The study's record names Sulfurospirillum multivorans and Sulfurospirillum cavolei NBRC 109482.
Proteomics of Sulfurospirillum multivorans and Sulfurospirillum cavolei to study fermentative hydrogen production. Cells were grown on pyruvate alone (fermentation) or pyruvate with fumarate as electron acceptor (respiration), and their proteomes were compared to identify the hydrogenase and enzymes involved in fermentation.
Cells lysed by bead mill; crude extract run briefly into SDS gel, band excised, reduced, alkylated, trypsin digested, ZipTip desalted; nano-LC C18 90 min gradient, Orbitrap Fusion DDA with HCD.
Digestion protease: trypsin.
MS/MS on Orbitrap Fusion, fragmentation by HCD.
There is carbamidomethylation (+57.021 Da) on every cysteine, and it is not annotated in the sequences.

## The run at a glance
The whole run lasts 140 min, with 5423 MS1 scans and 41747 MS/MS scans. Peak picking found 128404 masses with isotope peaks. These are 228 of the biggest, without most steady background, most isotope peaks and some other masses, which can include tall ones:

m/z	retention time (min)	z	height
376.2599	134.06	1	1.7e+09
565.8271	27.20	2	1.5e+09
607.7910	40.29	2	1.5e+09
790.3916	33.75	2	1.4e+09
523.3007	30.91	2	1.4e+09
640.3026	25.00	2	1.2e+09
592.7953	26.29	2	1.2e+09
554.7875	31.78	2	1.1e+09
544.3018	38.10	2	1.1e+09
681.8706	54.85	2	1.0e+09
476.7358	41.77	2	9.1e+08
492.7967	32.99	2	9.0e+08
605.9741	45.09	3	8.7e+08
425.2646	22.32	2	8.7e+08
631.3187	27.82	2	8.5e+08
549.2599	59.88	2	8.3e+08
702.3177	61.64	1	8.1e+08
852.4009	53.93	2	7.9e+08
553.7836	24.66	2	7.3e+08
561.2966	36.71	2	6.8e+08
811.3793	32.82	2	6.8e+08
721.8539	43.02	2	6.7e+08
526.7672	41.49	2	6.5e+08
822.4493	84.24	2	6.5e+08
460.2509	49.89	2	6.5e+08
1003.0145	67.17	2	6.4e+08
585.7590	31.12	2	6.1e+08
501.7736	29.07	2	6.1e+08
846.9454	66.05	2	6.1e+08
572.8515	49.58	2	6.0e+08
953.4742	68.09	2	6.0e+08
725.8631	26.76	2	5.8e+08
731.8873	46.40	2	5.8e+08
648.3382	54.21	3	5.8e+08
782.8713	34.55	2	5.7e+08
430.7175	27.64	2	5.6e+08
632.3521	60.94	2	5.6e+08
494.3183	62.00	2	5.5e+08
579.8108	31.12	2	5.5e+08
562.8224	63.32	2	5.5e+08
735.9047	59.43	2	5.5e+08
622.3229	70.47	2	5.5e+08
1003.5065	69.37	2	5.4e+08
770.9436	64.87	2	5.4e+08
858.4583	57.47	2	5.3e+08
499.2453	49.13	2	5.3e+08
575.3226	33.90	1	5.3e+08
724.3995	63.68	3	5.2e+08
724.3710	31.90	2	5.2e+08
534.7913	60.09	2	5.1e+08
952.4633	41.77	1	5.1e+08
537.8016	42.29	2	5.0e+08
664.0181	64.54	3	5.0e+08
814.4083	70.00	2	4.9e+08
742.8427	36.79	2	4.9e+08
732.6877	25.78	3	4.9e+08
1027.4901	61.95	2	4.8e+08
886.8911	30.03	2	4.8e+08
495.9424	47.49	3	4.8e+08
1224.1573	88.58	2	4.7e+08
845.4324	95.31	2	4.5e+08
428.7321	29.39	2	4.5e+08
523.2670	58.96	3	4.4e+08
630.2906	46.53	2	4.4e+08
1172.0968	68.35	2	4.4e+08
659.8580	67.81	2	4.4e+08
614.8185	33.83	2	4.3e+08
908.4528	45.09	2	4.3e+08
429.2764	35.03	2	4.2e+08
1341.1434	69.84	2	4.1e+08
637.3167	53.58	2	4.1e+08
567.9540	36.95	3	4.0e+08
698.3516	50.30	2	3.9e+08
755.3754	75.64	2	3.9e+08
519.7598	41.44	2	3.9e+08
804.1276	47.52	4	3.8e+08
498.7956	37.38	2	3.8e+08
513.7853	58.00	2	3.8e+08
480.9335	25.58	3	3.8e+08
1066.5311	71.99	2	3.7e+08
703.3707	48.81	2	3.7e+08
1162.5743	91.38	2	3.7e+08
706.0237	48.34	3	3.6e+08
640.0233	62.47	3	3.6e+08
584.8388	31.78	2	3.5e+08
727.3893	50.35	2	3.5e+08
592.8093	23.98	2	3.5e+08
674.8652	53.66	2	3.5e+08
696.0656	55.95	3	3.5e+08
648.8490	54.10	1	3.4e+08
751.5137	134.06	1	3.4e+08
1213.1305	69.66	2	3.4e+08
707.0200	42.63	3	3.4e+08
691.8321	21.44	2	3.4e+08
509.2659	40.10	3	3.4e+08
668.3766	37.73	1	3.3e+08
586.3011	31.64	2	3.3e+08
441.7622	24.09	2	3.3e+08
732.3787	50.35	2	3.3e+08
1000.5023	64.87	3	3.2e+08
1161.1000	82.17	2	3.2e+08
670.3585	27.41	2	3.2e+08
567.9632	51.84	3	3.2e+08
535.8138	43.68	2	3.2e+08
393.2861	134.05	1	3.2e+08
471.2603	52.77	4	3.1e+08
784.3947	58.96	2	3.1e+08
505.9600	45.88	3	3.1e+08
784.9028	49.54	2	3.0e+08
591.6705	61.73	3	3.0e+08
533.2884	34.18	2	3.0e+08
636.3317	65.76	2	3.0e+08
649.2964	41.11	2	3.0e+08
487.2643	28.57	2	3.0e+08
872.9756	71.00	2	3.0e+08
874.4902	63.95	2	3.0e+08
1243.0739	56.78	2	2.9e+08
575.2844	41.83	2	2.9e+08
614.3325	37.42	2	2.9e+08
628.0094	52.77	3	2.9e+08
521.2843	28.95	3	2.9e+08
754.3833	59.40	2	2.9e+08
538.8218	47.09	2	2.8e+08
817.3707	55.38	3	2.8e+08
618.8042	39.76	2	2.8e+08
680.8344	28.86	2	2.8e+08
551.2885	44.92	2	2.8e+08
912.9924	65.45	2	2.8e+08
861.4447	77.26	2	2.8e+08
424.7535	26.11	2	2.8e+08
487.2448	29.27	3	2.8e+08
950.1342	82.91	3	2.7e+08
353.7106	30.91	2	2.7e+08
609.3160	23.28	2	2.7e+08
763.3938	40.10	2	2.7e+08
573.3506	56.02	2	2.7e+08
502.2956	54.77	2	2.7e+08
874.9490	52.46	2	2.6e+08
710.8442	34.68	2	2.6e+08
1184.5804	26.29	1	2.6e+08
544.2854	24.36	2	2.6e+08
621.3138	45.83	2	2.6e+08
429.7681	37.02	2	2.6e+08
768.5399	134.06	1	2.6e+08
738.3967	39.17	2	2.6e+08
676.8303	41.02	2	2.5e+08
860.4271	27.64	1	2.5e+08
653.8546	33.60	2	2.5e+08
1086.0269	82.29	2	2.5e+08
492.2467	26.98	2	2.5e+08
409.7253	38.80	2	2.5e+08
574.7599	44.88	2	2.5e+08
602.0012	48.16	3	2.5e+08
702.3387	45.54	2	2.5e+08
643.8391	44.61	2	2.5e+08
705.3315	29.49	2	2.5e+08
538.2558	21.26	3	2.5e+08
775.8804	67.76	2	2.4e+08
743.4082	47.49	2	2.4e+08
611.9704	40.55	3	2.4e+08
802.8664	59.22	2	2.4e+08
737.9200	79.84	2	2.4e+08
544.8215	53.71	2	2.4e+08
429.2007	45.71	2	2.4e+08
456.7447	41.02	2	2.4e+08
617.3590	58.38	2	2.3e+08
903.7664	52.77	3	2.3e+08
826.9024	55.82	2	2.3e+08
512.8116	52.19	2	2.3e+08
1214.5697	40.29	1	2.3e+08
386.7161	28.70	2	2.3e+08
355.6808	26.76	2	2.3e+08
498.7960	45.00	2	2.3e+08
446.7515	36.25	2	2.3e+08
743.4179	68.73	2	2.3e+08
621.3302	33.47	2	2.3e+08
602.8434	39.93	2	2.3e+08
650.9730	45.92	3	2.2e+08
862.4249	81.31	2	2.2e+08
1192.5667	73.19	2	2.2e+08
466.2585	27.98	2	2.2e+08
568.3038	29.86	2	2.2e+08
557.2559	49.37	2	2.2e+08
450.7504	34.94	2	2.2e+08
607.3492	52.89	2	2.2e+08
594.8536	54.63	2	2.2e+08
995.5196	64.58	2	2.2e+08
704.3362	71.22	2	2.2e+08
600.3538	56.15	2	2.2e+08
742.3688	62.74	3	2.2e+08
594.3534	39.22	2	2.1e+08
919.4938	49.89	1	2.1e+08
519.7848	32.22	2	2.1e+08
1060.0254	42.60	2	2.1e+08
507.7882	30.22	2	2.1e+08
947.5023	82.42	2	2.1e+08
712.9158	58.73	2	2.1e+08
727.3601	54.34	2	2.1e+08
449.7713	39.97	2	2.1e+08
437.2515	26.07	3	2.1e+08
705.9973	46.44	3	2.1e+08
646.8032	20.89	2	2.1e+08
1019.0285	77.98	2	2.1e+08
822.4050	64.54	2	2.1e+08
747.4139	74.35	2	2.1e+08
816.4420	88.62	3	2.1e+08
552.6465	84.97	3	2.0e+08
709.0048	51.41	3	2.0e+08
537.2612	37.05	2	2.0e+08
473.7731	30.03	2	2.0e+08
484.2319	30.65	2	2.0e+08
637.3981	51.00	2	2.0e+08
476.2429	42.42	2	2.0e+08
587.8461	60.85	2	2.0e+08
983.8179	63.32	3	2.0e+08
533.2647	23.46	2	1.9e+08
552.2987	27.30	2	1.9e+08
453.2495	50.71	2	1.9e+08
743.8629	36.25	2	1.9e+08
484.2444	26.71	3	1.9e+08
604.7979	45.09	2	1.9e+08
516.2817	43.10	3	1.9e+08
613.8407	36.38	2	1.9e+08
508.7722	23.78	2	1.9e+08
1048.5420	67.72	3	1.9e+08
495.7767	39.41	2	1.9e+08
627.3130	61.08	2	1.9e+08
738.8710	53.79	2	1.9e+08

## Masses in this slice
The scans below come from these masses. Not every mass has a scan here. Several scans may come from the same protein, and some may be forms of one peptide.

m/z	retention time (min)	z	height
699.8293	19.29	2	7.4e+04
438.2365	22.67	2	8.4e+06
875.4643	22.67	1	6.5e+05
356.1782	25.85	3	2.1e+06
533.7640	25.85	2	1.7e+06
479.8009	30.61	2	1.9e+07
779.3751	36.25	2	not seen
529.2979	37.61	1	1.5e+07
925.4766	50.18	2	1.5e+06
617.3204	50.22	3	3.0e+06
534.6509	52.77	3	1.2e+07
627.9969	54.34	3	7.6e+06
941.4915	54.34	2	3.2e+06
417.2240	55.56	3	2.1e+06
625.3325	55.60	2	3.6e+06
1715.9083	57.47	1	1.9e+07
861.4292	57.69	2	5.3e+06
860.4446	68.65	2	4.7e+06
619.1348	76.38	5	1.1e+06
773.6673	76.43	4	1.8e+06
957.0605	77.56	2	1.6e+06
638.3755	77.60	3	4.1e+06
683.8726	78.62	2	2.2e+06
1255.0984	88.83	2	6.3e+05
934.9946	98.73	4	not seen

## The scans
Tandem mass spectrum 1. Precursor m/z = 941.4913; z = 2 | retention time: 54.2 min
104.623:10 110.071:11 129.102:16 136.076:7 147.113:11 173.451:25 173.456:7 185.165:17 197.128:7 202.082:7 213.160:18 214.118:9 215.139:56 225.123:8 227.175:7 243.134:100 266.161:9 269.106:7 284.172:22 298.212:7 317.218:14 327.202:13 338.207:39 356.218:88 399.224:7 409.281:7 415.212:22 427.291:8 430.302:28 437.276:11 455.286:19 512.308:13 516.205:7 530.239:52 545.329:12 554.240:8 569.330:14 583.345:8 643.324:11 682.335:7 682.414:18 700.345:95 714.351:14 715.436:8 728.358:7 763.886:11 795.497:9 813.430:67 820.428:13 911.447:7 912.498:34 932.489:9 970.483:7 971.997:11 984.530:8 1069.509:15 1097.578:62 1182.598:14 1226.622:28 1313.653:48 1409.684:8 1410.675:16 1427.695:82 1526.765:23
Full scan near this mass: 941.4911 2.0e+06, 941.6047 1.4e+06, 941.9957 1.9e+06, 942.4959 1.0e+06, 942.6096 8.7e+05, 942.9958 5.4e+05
Interpreted peaks:
- b2, 243.134
- y6, 700.345
- b3, 356.218
- y13, 1427.695
- y7, 813.430
- y10, 1097.578
- a2, 215.139
- y4, 530.239
- y12, 1313.653
- b3-H2O, 338.207
- y8, 912.498
- y11, 1226.622
- y14, 1526.765
- y2, 284.172
- y3, 415.212
- b4, 455.286
- int(LV), 213.160
- int(LV-CO), 185.165
- y1-H2O, 129.102
- y13-NH3, 1410.675
- y13 2+, 714.351
- b5, 569.330
- y15 2+, 820.428
- int(LVN), 327.202
- b4-H2O, 437.276
- y14 2+, 763.886
- y1, 147.113
- y5, 643.324
- immonium H, 110.071
- y2-H2O, 266.161
- int(VN), 214.118
- prec-H2O 2+, 932.489
- y13-H2O, 1409.684
- a4, 427.291
- b2-H2O, 225.123
- int(NS), 202.082
- int(IGID), 399.224
- int(MH), 269.106
- b9, 970.483
- y6-H2O, 682.335
- int(IL), 227.175
Peptide call: EILVNSEGQVIGIDMHK, probability 0.99
Source protein: Glutamate synthase [NADPH] small chain (gltD, A0AA86AK23)

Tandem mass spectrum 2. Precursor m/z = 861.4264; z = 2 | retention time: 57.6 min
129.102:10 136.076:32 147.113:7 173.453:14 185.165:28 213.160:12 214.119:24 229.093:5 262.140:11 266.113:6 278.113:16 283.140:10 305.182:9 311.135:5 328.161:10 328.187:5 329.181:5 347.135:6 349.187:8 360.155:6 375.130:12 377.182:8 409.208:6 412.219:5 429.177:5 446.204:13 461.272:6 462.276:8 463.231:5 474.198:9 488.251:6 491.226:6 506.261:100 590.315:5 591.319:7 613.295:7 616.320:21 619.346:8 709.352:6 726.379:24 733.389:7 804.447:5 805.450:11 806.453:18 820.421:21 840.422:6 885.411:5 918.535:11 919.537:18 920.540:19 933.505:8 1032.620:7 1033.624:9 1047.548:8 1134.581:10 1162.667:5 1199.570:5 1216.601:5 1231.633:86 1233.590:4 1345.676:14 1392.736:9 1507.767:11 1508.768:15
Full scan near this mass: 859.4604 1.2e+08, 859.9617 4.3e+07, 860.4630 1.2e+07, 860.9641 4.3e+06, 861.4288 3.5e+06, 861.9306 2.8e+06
Interpreted peaks:
- y4, 506.261
- y11, 1231.633
- immonium Y, 136.076
- b3, 214.119
- y11 2+, 616.320
- y7, 820.421
- int(YN), 278.113
- y12, 1345.676
- y2, 262.140
- y1-H2O, 129.102
- y10, 1134.581
- b5-NH3, 474.198
- a4, 349.187
- y8, 933.505
- y9, 1047.548
- y5, 619.346
- b4, 377.182
- y1, 147.113
- y6, 733.389
- int(PSNLSN), 613.295
- int(PFD), 360.155
- b5, 491.226
- y3, 409.208
- y4-H2O, 488.251
- b9-NH3, 885.411
- b12-NH3, 1199.570
- int(PSNL), 412.219
- b12, 1216.601
- a5, 463.231
Peptide call: GGVYNPSNLSNIPFDK, probability 0.99
Source protein: Glycosyltransferase / methyltransferase (SMUL_3185, A0AA86ARF1)

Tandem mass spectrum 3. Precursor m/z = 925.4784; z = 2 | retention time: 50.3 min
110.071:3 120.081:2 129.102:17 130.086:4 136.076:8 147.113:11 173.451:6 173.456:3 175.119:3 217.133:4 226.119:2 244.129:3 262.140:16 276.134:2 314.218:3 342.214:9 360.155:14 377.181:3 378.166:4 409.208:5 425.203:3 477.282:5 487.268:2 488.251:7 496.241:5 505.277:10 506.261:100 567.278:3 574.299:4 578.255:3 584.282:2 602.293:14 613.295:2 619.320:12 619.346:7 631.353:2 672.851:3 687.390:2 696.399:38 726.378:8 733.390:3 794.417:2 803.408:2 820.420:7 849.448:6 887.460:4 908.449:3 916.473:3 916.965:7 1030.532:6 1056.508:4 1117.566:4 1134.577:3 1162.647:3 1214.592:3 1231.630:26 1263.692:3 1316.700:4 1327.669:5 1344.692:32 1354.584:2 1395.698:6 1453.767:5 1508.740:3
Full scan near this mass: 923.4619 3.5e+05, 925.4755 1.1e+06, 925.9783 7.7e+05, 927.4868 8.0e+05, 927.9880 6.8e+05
Relative to scan 2, this peptide measures about 128.10 Da heavier. The peaks in common include that scan's y1, y2, y3, y4, y5, y6, y7 and y10. Moved by the same mass: that scan's b3 to 342.214 (b4 here), b4 to 505.277 (b5 here), b5 to 619.320 (b6 here), b12 to 1344.692 (b13 here).
Interpreted peaks:
- y4, 506.261
- b13, 1344.692
- y1-H2O, 129.102
- y2, 262.140
- b6-NH3, 602.293
- int(PFD), 360.155
- b6, 619.320
- y1, 147.113
- b5, 505.277
- b4, 342.214
- immonium Y, 136.076
- b5-NH3, 488.251
- prec-NH3 2+, 916.965
- y5, 619.346
- y7, 820.420
- b10, 1030.532
- a5, 477.282
- b13-NH3, 1327.669
- y3, 409.208
- a13, 1316.700
- y1-NH3, 130.086
- b11, 1117.566
- y2-H2O, 244.129
- a4, 314.218
- y6, 733.390
- y13, 1508.740
- y10, 1134.577
- b12-NH3, 1214.592
- int(VYN), 377.181
- b13 2+, 672.851
- prec-H2O 2+, 916.473
- int(PSNLSN), 613.295
- immonium F, 120.081
- b5-H2O, 487.268
- b3-NH3, 226.119
- b8, 803.408
Peptide call: KGGVYNPSNLSNIPFDK, probability 0.99
Source protein: Glycosyltransferase / methyltransferase (SMUL_3185, A0AA86ARF1)

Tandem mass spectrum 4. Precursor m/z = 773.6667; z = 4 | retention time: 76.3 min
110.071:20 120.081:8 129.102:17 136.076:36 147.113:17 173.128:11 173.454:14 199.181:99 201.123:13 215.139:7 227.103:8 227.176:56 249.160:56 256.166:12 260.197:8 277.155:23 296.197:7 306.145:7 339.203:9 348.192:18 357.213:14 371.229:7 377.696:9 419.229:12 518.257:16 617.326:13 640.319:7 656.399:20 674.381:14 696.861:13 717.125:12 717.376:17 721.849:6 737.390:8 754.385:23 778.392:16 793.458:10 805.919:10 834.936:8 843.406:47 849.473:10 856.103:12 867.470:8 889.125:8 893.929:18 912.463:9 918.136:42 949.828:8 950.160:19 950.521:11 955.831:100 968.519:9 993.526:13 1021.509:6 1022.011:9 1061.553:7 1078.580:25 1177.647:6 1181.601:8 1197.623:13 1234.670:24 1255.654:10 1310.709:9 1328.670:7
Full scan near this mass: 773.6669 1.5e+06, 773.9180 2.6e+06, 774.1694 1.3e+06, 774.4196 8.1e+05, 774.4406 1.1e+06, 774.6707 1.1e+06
Interpreted peaks:
- y24 3+, 955.831
- a2, 199.181
- b2, 227.176
- int(YL-CO), 249.160
- y23 3+, 918.136
- immonium Y, 136.076
- int(YL), 277.155
- y6, 754.385
- immonium H, 110.071
- y24 4+ iso1, 717.376
- y1, 147.113
- y1-H2O, 129.102
- y4, 518.257
- int(SVLG), 357.213
- int(IS), 201.123
- y25 3+, 993.526
- y10, 1197.623
- y5, 617.326
- y24 4+, 717.125
- y21 3+, 856.103
- int(IS-CO), 173.128
- y13 2+, 805.919
- y11, 1310.709
- y6 2+, 377.696
- y8, 968.519
- y12 2+, 737.390
- y7, 867.470
- y22 3+, 889.125
- int(LT), 215.139
Peptide call: IIISVLGREEEIEHYLTQTLHVNQEK, probability 0.99
Source protein: Glycosyltransferase / methyltransferase (SMUL_3185, A0AA86ARF1)

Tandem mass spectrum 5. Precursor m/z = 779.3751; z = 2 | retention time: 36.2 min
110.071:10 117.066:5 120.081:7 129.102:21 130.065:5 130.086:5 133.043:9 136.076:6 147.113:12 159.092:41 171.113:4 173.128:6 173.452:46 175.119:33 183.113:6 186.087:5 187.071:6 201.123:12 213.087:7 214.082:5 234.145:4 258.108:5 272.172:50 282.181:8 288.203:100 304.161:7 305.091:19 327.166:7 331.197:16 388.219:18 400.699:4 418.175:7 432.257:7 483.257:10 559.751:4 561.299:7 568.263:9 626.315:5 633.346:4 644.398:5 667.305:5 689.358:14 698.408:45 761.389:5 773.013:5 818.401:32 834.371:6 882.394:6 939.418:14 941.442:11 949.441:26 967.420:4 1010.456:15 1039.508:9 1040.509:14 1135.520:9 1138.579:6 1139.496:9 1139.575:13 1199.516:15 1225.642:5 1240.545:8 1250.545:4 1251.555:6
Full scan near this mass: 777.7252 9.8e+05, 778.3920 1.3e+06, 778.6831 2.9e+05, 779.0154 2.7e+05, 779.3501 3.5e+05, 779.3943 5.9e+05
Interpreted peaks:
- y1-H2O, 129.102
- b3, 305.091
- y9 iso1, 1040.509
- y10 iso1, 1139.575
- y1, 147.113
- immonium C(cam), 133.043
- y9, 1039.508
- b4, 418.175
- y10, 1138.579
- immonium Y, 136.076
- a2, 117.066
- y1-NH3, 130.086
- y5, 626.315
- y2, 234.145
Peptide call: SGCIVVNAEYQTSK via the M+2 peak, probability 0.75
Source protein: Glutamate synthase [NADPH] small chain (gltD, A0AA86AK23), if the peptide is right

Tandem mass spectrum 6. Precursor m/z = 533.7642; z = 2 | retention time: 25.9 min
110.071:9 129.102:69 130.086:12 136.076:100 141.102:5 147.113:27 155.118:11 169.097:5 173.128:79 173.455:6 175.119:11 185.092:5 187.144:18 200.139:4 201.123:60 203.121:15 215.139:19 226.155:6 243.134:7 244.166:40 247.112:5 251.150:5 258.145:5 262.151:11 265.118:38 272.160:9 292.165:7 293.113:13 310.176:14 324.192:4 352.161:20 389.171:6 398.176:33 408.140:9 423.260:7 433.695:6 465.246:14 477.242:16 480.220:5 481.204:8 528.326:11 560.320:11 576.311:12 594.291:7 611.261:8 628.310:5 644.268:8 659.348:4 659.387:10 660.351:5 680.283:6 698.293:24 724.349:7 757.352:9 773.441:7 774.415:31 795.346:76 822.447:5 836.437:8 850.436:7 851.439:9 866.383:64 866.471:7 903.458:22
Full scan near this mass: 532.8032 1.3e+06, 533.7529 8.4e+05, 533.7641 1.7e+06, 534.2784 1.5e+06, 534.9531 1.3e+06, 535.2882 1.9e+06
Interpreted peaks:
- immonium Y, 136.076
- y1-H2O, 129.102
- a2, 265.118
- y6, 774.415
- y1, 147.113
- y7, 903.458
- int(DVH), 352.161
- y2, 310.176
- int(DVHI), 465.246
- b2, 293.113
- y1-NH3, 130.086
- y4, 560.320
- y5, 659.387
- b3, 408.140
- immonium H, 110.071
- b6, 757.352
- int(EDVH), 481.204
- b5, 644.268
- y2-H2O, 292.165
- y3, 423.260
Peptide call: YEDVHIYK, probability 0.99
Source protein: Glycosyltransferase / methyltransferase (SMUL_3185, A0AA86ARF1)

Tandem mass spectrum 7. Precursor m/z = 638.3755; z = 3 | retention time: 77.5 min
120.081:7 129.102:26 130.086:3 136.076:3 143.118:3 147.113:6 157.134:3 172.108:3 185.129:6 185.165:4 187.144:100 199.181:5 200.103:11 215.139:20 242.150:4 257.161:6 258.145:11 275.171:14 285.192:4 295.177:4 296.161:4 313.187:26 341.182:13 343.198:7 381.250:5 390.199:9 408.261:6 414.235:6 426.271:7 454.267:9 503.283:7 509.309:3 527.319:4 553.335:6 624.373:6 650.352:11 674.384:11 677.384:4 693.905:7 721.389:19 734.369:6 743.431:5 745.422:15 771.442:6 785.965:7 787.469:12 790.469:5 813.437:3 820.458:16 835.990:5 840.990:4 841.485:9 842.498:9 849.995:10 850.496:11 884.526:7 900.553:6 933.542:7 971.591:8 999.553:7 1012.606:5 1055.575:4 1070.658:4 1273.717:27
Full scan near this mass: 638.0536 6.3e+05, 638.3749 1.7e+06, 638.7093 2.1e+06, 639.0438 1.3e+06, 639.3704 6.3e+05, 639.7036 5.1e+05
Interpreted peaks:
- a2, 187.144
- y11, 1273.717
- int(IQA), 313.187
- y1-H2O, 129.102
- b2, 215.139
- y6, 721.389
- y7, 820.458
- y2, 275.171
- int(PDK), 341.182
- y15 2+ iso1, 850.496
- y5, 650.352
- y2-NH3, 258.145
- int(QA), 200.103
- y15 2+, 849.995
- int(IPDK), 454.267
- y3, 390.199
- y15-NH3 2+, 841.485
- b3, 343.198
- y14 2+, 785.965
- y12 2+, 693.905
- int(IQAL), 426.271
- immonium F, 120.081
- y8, 933.542
- y4, 503.283
- y1, 147.113
- int(PDKIV), 553.335
- b4, 414.235
- y2-H2O, 257.161
- int(PDKIVA), 624.373
- int(AL), 185.129
- b5, 527.319
- int(IQ), 242.150
- y15-H2O 2+, 840.990
- int(QA-CO), 172.108
- y1-NH3, 130.086
- b5-H2O, 509.309
- int(AL-CO), 157.134
Peptide call: TIQALIPDKIVAFIDQK, probability 0.99
Source protein: Glycosyltransferase / methyltransferase (SMUL_3185, A0AA86ARF1)

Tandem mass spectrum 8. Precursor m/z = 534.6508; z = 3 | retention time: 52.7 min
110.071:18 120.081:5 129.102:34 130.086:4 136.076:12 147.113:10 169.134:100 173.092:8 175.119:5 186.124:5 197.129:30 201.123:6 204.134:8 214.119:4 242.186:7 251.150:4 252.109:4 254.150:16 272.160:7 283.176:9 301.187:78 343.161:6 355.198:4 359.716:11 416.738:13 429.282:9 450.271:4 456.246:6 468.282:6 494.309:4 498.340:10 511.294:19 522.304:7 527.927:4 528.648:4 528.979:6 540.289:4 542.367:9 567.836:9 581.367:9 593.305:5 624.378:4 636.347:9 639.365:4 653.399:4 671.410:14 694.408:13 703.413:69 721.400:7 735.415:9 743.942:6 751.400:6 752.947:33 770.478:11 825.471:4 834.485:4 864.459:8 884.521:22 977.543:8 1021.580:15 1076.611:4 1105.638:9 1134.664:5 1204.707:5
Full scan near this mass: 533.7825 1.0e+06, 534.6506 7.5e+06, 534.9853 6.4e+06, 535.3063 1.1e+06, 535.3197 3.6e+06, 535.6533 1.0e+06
Interpreted peaks: no assignments
Peptide call: unidentified

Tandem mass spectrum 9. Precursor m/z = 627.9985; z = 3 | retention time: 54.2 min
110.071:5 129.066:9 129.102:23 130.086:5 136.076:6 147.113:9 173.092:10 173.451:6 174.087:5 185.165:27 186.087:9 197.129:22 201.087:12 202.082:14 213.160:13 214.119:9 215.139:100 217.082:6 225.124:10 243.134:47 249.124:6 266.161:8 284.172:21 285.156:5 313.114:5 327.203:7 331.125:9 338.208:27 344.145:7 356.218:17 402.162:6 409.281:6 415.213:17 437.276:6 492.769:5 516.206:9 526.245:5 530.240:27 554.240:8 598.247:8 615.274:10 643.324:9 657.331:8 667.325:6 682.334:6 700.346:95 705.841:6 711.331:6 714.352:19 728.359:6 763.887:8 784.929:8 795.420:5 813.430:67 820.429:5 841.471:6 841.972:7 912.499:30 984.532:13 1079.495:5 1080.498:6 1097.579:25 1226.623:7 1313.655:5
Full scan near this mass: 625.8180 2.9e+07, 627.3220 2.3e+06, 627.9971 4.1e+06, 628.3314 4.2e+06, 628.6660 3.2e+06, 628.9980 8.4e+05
Same neutral mass as scan 1, at another charge and at about the same time. Shared peaks include scan 1's y7, y8, y10, y11, y12, y13 2+, y14 2+ and y15 2+.
Interpreted peaks:
- a2, 215.139
- y6, 700.346
- y7, 813.430
- b2, 243.134
- y8, 912.499
- b3-H2O, 338.208
- int(LV-CO), 185.165
- y4, 530.240
- y10, 1097.579
- y1-H2O, 129.102
- y2, 284.172
- y13 2+, 714.352
- y3, 415.213
- b3, 356.218
- int(NS), 202.082
- int(LV), 213.160
- b2-H2O, 225.124
- y1, 147.113
- y5, 643.324
- int(VN), 214.119
- int(NSE), 331.125
- int(GQ), 186.087
- y14 2+, 763.887
- y12 2+, 657.331
- y2-H2O, 266.161
- y11, 1226.623
- int(LVN), 327.203
- y13-NH3 2+, 705.841
- int(SE), 217.082
- b4-H2O, 437.276
- int(SEGQ), 402.162
- y6-H2O, 682.334
- int(NSE-H2O), 313.114
- y12, 1313.655
- y7-H2O, 795.420
- int(NS-CO), 174.087
- y1-NH3, 130.086
- int(GQV), 285.156
- y15 2+, 820.429
- immonium H, 110.071
Peptide call: EILVNSEGQVIGIDMHK, probability 0.99
Source protein: Glutamate synthase [NADPH] small chain (gltD, A0AA86AK23)

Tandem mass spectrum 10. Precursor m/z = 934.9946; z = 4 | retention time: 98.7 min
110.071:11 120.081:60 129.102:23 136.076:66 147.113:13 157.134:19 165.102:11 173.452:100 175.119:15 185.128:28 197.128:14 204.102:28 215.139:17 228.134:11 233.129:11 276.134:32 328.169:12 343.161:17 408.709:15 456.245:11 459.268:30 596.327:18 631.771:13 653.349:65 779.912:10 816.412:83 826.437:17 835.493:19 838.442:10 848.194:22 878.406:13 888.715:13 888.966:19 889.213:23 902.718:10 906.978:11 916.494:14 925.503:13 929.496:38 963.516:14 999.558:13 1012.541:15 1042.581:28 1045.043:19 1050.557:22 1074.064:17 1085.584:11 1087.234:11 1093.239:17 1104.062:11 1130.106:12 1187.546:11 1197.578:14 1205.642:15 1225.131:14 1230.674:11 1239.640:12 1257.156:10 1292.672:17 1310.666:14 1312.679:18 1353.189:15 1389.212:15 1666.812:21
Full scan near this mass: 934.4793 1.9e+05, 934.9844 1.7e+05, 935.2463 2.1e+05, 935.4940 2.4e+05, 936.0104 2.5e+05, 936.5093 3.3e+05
Interpreted peaks:
- y8, 816.412
- immonium Y, 136.076
- y7, 653.349
- immonium F, 120.081
- y9, 929.496
- int(FQ), 276.134
- y5, 459.268
- y10, 1042.581
- b2, 185.128
- y32 4+ iso2, 889.213
- y32 4+ iso1, 888.966
- y20 2+, 1045.043
- a2, 157.134
- y6, 596.327
- b29 3+, 1093.239
- y12, 1292.672
- y8 2+, 408.709
- y1, 175.119
- y11, 1205.642
- y18 2+, 916.494
- y32 4+, 888.715
- b20 2+, 1130.106
- int(LN), 228.134
- immonium H, 110.071
- b23-H2O 2+, 1257.156
Peptide call: IAFQQNFNALIHHIQELGALNASYLIYGHGAVGR via the M+1 peak, probability 0.75; or IAFQQNFN[Deamidated]ALIHHIQELGALNASYLIYGHGAVGR, probability 0.05
Source protein: Glycosyltransferase / methyltransferase (SMUL_3185, A0AA86ARF1), if the peptide is right

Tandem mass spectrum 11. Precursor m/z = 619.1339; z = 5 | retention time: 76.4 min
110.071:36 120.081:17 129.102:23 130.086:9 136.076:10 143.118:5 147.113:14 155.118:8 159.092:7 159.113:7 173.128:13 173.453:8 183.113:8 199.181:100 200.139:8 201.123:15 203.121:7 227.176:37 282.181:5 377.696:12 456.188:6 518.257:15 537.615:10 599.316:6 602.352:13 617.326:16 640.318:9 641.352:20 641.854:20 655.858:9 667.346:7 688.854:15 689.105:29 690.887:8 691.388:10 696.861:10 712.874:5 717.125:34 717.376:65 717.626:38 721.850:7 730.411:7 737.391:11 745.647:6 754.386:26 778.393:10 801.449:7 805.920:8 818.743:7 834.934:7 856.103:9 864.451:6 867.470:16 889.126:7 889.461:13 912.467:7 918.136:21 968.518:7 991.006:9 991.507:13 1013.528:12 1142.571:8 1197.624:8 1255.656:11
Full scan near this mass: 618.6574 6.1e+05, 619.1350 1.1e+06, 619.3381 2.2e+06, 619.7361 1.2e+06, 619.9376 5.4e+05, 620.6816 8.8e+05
The same neutral mass as scan 4, in a different charge state and at about the same time. Recurring here: that scan's y7, y8, y10, y12 2+, y13 2+, y21 3+, y22 3+ and y23 3+.
Interpreted peaks:
- a2, 199.181
- b2, 227.176
- immonium H, 110.071
- y6, 754.386
- y1-H2O, 129.102
- y23 3+, 918.136
- y5, 617.326
- y7, 867.470
- y4, 518.257
- int(IS), 201.123
- y1, 147.113
- y16 2+, 991.507
- int(IS-CO), 173.128
- y22 3+ iso1, 889.461
- y6 2+, 377.696
- y12 2+, 737.391
- immonium Y, 136.076
- y13 3+, 537.615
- y1-NH3, 130.086
- y11 2+, 655.858
- y21 3+, 856.103
- y13 2+, 805.920
- y10, 1197.624
- int(IS-H2O), 183.113
- y22 3+, 889.126
- y8, 968.518
- y10 2+, 599.316
Peptide call: IIISVLGREEEIEHYLTQTLHVNQEK, probability 0.99
Source protein: Glycosyltransferase / methyltransferase (SMUL_3185, A0AA86ARF1)

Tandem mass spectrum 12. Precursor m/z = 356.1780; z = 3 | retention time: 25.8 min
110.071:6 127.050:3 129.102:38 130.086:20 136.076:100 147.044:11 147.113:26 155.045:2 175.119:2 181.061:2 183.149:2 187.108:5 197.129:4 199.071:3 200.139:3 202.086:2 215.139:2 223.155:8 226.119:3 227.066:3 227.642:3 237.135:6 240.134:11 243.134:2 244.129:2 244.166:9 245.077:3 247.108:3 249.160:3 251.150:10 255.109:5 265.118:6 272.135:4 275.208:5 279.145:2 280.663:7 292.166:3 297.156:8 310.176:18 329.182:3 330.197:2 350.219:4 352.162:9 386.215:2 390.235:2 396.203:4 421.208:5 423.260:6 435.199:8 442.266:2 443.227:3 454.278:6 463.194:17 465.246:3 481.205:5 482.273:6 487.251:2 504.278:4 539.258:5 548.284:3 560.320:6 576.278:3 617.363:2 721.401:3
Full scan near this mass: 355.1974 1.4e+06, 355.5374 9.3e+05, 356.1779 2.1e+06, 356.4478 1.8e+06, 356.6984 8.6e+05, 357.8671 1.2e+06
Same neutral mass as scan 6, at another charge and at about the same time. Shared peaks include scan 6's y1, y2, y3 and y4.
Interpreted peaks:
- immonium Y, 136.076
- y1-H2O, 129.102
- y1, 147.113
- y1-NH3, 130.086
- y2, 310.176
- int(HI), 251.150
- int(DVH), 352.162
- int(HI-CO), 223.155
- y4 2+, 280.663
- y3, 423.260
- int(VH), 237.135
- immonium H, 110.071
- y4, 560.320
- a2, 265.118
- int(EDVH), 481.205
- int(VHI), 350.219
- int(ED), 245.077
- y2-H2O, 292.166
- int(ED-H2O), 227.066
- y7-H2O 2+, 443.227
- int(DVHI), 465.246
- y5 2+, 330.197
Peptide call: YEDVHIYK, probability 0.99
Source protein: Glycosyltransferase / methyltransferase (SMUL_3185, A0AA86ARF1)

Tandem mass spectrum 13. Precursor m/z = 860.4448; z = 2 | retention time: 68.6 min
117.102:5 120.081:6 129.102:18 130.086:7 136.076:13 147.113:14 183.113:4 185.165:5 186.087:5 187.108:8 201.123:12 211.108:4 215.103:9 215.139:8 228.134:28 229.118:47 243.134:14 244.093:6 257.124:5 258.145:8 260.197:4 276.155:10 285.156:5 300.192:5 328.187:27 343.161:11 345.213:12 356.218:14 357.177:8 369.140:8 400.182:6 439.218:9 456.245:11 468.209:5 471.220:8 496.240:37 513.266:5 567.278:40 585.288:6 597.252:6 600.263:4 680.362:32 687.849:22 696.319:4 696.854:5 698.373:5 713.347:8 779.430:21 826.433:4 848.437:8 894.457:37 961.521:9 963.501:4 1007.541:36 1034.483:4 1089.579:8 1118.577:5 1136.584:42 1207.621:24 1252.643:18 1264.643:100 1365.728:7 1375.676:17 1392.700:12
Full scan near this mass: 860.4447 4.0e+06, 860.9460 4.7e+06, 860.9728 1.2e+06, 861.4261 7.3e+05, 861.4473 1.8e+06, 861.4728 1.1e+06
Interpreted peaks:
- y12, 1264.643
- b2, 229.118
- y10, 1136.584
- y5, 567.278
- y8, 894.457
- y4, 496.240
- y9, 1007.541
- y6, 680.362
- int(VQ), 228.134
- b3, 328.187
- y11, 1207.621
- y13-H2O 2+, 687.849
- y7, 779.430
- y1-H2O, 129.102
- y13-NH3, 1375.676
- y1, 147.113
- int(EL), 243.134
- immonium Y, 136.076
- y13, 1392.700
- a2, 201.123
- b4, 456.245
- int(DVQ), 343.161
- y2, 276.155
- int(DV), 215.103
- y3, 439.218
- y2-H2O, 258.145
- int(DV-CO), 187.108
- b7, 713.347
- int(EL-CO), 215.139
- y1-NH3, 130.086
- int(DVQG), 400.182
- int(VQG), 285.156
- int(QG), 186.087
- y13 2+, 696.854
- int(QGA), 257.124
- a3, 300.192
- y10-H2O, 1118.577
- b5, 513.266
- b2-H2O, 211.108
- b7-NH3, 696.319
- b8, 826.433
Peptide call: IDVQGAELDVLAGYEK, probability 0.99
Source protein: Glycosyltransferase / methyltransferase (SMUL_3185, A0AA86ARF1)

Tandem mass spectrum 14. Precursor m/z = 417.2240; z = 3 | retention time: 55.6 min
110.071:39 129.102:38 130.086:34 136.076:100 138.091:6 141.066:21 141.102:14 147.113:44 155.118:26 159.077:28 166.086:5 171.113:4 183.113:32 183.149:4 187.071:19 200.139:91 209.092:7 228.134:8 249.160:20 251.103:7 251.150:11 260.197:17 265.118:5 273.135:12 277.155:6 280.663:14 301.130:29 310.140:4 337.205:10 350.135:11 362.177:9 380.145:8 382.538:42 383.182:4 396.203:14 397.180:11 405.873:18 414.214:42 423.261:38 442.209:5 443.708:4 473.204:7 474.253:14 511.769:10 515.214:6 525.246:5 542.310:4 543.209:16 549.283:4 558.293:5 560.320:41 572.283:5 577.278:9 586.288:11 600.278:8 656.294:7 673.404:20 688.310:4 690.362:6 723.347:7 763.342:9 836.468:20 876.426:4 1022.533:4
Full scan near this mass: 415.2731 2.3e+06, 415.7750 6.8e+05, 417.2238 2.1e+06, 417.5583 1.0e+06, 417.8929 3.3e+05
Interpreted peaks:
- immonium Y, 136.076
- a2, 200.139
- y1, 147.113
- int(YLH), 414.214
- y4, 560.320
- immonium H, 110.071
- y3, 423.261
- y1-H2O, 129.102
- y1-NH3, 130.086
- int(HY), 301.130
- int(GE-CO), 159.077
- int(YL-CO), 249.160
- y6, 836.468
- y5, 673.404
- int(GE), 187.071
- y2, 260.197
- y4 2+, 280.663
- y7-H2O 2+, 474.253
- int(HY-CO), 273.135
- int(LH), 251.150
- int(GEY), 350.135
- y8 2+, 511.769
- y5 2+, 337.205
- int(YLHY), 577.278
- b2, 228.134
- int(YL), 277.155
- int(LG), 171.113
- y8, 1022.533
- y4-H2O, 542.310
Peptide call: NLGEYLHYLK, probability 0.99
Source protein: Glycosyltransferase / methyltransferase (SMUL_3185, A0AA86ARF1)

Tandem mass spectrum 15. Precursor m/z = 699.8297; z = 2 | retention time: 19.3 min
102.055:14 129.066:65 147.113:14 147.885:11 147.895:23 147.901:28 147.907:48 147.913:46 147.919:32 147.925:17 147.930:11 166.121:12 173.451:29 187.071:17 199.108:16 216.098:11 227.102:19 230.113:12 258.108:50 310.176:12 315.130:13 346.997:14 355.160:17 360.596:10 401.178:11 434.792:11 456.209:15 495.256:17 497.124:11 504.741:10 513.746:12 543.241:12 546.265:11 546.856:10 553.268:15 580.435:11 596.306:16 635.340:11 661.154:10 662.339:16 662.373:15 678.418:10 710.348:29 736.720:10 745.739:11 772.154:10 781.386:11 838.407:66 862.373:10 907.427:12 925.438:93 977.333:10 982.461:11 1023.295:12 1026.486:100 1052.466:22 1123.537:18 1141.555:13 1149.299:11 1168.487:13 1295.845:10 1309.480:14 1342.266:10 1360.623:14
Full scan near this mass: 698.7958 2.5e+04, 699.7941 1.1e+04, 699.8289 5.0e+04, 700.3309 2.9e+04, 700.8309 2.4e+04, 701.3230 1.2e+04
Interpreted peaks: no assignments
Peptide call: none found

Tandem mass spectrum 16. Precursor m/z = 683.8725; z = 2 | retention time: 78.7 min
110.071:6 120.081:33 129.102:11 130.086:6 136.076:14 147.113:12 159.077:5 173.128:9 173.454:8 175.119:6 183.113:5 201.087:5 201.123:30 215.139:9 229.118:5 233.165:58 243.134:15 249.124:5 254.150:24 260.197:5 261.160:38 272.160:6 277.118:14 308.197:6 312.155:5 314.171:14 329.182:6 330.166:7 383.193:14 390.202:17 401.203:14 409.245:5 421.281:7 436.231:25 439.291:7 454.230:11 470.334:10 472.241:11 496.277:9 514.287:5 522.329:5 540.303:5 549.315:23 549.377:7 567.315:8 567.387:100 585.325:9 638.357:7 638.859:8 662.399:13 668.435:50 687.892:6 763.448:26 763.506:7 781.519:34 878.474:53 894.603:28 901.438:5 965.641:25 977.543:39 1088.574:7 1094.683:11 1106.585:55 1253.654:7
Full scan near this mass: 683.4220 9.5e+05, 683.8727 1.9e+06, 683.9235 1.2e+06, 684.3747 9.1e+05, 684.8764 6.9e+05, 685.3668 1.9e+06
Interpreted peaks:
- a2, 233.165
- y10, 1106.585
- y8, 878.474
- y9, 977.543
- b2, 261.160
- immonium F, 120.081
- y7, 763.448
- y4, 436.231
- y5, 549.315
- b3, 390.202
- y6, 662.399
- int(DTL), 330.166
- y10-H2O, 1088.574
- y11, 1253.654
- y1, 175.119
- int(DTL-H2O), 312.155
Peptide call: LFEVDTLIGGFR, probability 0.99
Source protein: Glycosyltransferase / methyltransferase (SMUL_3185, A0AA86ARF1)
Apparently also in the isolation window: ASLEALLTPPLLK (2+), giving y1 147.113, b2 159.077, y2 260.197, b3 272.160, b4 401.203, y4 470.334, b5 472.241, y5 567.387, b6 585.325, y6 668.435, y7 781.519, y8 894.603, y9 965.641, y10 1094.683

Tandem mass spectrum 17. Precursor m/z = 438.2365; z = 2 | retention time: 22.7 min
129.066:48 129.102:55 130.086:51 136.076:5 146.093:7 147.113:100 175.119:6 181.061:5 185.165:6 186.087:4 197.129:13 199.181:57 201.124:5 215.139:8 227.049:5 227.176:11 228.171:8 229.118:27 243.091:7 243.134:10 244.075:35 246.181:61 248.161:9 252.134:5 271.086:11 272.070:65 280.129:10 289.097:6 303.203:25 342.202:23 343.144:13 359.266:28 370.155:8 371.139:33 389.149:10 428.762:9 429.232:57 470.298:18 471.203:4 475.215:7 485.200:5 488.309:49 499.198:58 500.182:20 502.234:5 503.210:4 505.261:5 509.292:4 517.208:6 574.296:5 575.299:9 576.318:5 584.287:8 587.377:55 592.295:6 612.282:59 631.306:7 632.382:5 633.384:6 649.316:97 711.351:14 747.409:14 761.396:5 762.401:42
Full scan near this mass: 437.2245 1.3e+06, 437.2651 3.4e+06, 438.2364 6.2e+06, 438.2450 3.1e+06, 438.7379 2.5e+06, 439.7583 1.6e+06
Interpreted peaks:
- y1, 147.113
- b2-NH3, 272.070
- y2, 246.181
- b5-H2O, 612.282
- b4-H2O, 499.198
- prec-H2O 2+, 429.232
- y1-H2O, 129.102
- y5, 587.377
- y1-NH3, 130.086
- y4, 488.309
- b3-NH3, 371.139
- y3, 359.266
- int(VE), 229.118
- int(VEI), 342.202
- b4-NH3, 500.182
- y4-H2O, 470.298
- b6-H2O, 711.351
- y6, 747.409
- b2-H2O, 271.086
- int(EI), 243.134
- int(CVE), 389.149
- y2-H2O, 228.171
- int(EI-CO), 215.139
- b3-H2O, 370.155
- b2, 289.097
- b4, 517.208
- int(CVEI), 502.234
- int(VE-CO), 201.124
Peptide call: QCVEIVK, probability 0.99
Source protein: Glutamate synthase [NADPH] small chain (gltD, A0AA86AK23)

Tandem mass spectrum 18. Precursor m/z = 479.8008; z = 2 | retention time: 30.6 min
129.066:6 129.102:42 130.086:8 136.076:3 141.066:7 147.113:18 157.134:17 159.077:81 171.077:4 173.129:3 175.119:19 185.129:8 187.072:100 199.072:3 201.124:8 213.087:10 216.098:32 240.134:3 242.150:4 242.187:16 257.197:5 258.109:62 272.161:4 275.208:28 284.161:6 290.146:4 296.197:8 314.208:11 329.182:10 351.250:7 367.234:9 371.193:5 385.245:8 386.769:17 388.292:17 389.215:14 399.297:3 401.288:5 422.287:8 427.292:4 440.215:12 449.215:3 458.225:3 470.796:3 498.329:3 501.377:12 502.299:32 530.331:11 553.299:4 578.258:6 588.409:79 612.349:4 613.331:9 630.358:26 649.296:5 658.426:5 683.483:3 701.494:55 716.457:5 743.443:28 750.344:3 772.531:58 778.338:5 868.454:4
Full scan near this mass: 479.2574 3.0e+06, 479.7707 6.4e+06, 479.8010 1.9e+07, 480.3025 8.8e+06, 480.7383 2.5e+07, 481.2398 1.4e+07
Interpreted peaks:
- b2, 187.072
- a2, 159.077
- y5, 588.409
- b3, 258.109
- y7, 772.531
- y6, 701.494
- y1-H2O, 129.102
- y2, 275.208
- y1, 147.113
- int(AL-CO), 157.134
- y7 2+, 386.769
- y3, 388.292
- int(IK), 242.187
- y4, 501.377
- b5-H2O, 440.215
- int(LSI), 314.208
- y1-NH3, 130.086
- y8 2+, 422.287
- int(LS), 201.124
- int(ALSI), 385.245
- int(AL), 185.129
- int(LSI-H2O), 296.197
- y6 2+, 351.250
- y2-H2O, 257.197
- b4, 371.193
- b6-H2O, 553.299
- int(LSII), 427.292
- int(ALS), 272.161
- b5, 458.225
- y6-H2O, 683.483
- prec-H2O 2+, 470.796
- int(LS-CO), 173.129
Peptide call: DAALSIIKK, probability 0.99
Source protein: Glutamate synthase [NADPH] small chain (gltD, A0AA86AK23)
Apparently also in the isolation window: TNLQIVDR (2+), giving y1 175.119, b2 216.098, y2 290.146, b3 329.182, y3 389.215, y4 502.299, y5 630.358, y6 743.443

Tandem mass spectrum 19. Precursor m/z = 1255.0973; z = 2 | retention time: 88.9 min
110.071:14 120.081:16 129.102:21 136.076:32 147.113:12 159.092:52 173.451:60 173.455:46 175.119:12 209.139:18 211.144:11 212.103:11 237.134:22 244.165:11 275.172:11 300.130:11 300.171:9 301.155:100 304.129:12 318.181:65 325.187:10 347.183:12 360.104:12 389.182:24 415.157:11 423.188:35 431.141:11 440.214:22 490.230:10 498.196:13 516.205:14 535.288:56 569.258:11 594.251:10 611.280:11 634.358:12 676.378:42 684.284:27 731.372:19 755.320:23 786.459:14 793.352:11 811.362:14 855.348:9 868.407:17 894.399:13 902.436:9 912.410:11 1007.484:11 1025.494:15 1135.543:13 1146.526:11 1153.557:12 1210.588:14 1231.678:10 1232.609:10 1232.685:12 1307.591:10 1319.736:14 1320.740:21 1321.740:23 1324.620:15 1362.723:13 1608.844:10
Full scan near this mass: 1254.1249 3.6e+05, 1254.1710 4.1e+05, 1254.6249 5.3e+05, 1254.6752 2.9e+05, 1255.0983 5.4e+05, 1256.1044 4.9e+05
Interpreted peaks:
- y2, 318.181
- immonium W, 159.092
- b4, 423.188
- immonium Y, 136.076
- int(PNLDED), 684.284
- int(PYQ), 389.182
- int(PNLD), 440.214
- int(PYQTLQ), 731.372
- b12, 1324.620
- b9, 1025.494
- b7, 811.362
- b8-H2O, 894.399
- b10-H2O, 1135.543
- b3-H2O, 304.129
- b10, 1153.557
- int(DED), 360.104
- int(DEDA), 431.141
- int(QGN), 300.130
- b7-H2O, 793.352
- int(PNLDE), 569.258
- b9-H2O, 1007.484
- b8, 912.410
- int(PNL), 325.187
- b12-NH3, 1307.591
- int(TPYQ), 490.230
- y2-H2O, 300.171
Peptide call: ASYTPYQTLQGNPNLDEDAIWI, probability 0.90
Source protein: Aspartate/glutamate leucyltransferase (ate, A0AA86DY44)

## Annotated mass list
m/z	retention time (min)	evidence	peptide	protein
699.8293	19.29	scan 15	not assigned	-
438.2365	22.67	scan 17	QCVEIVK	gltD
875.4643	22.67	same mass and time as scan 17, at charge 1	QCVEIVK	gltD
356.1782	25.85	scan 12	YEDVHIYK	Glycosyltransferase / methyltransferase (A0AA86ARF1)
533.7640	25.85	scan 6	YEDVHIYK	Glycosyltransferase / methyltransferase (A0AA86ARF1)
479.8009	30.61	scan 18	DAALSIIKK	gltD
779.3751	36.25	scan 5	SGCIVVNAEYQTSK via the M+2 peak (uncertain)	gltD, if the peptide is right
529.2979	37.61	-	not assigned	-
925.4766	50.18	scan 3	KGGVYNPSNLSNIPFDK	Glycosyltransferase / methyltransferase (A0AA86ARF1)
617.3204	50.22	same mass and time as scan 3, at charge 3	KGGVYNPSNLSNIPFDK	Glycosyltransferase / methyltransferase (A0AA86ARF1)
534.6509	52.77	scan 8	not assigned	-
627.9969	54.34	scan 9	EILVNSEGQVIGIDMHK	gltD
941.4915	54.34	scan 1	EILVNSEGQVIGIDMHK	gltD
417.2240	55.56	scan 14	NLGEYLHYLK	Glycosyltransferase / methyltransferase (A0AA86ARF1)
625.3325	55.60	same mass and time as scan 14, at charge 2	NLGEYLHYLK	Glycosyltransferase / methyltransferase (A0AA86ARF1)
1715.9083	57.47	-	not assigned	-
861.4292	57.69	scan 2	GGVYNPSNLSNIPFDK	Glycosyltransferase / methyltransferase (A0AA86ARF1)
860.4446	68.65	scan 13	IDVQGAELDVLAGYEK	Glycosyltransferase / methyltransferase (A0AA86ARF1)
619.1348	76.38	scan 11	IIISVLGREEEIEHYLTQTLHVNQEK	Glycosyltransferase / methyltransferase (A0AA86ARF1)
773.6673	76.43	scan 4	IIISVLGREEEIEHYLTQTLHVNQEK	Glycosyltransferase / methyltransferase (A0AA86ARF1)
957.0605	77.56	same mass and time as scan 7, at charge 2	TIQALIPDKIVAFIDQK	Glycosyltransferase / methyltransferase (A0AA86ARF1)
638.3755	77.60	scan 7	TIQALIPDKIVAFIDQK	Glycosyltransferase / methyltransferase (A0AA86ARF1)
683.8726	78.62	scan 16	LFEVDTLIGGFR	Glycosyltransferase / methyltransferase (A0AA86ARF1)
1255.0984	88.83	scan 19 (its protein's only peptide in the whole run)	ASYTPYQTLQGNPNLDEDAIWI	ate (rests on one peptide)
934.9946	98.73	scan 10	IAFQQNFNALIHHIQELGALNASYLIYGHGAVGR via the M+1 peak (uncertain)	Glycosyltransferase / methyltransferase (A0AA86ARF1), if the peptide is right

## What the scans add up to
- Scans 1, 9, 17 and 18: 3 peptides of Glutamate synthase [NADPH] small chain (gltD, A0AA86AK23). These scans cover residues 342-358, 370-376 and 449-457 of its 460 residues. Scan 5 may belong here too.
- Scans 2, 3, 4, 6, 7, 11, 12, 13, 14 and 16: 8 peptides of Glycosyltransferase / methyltransferase (SMUL_3185, A0AA86ARF1). These scans cover residues 195-206, 312-321, 372-379, 441-456, 593-609 and 619-661 of its 667 residues. Scan 10 may belong here too.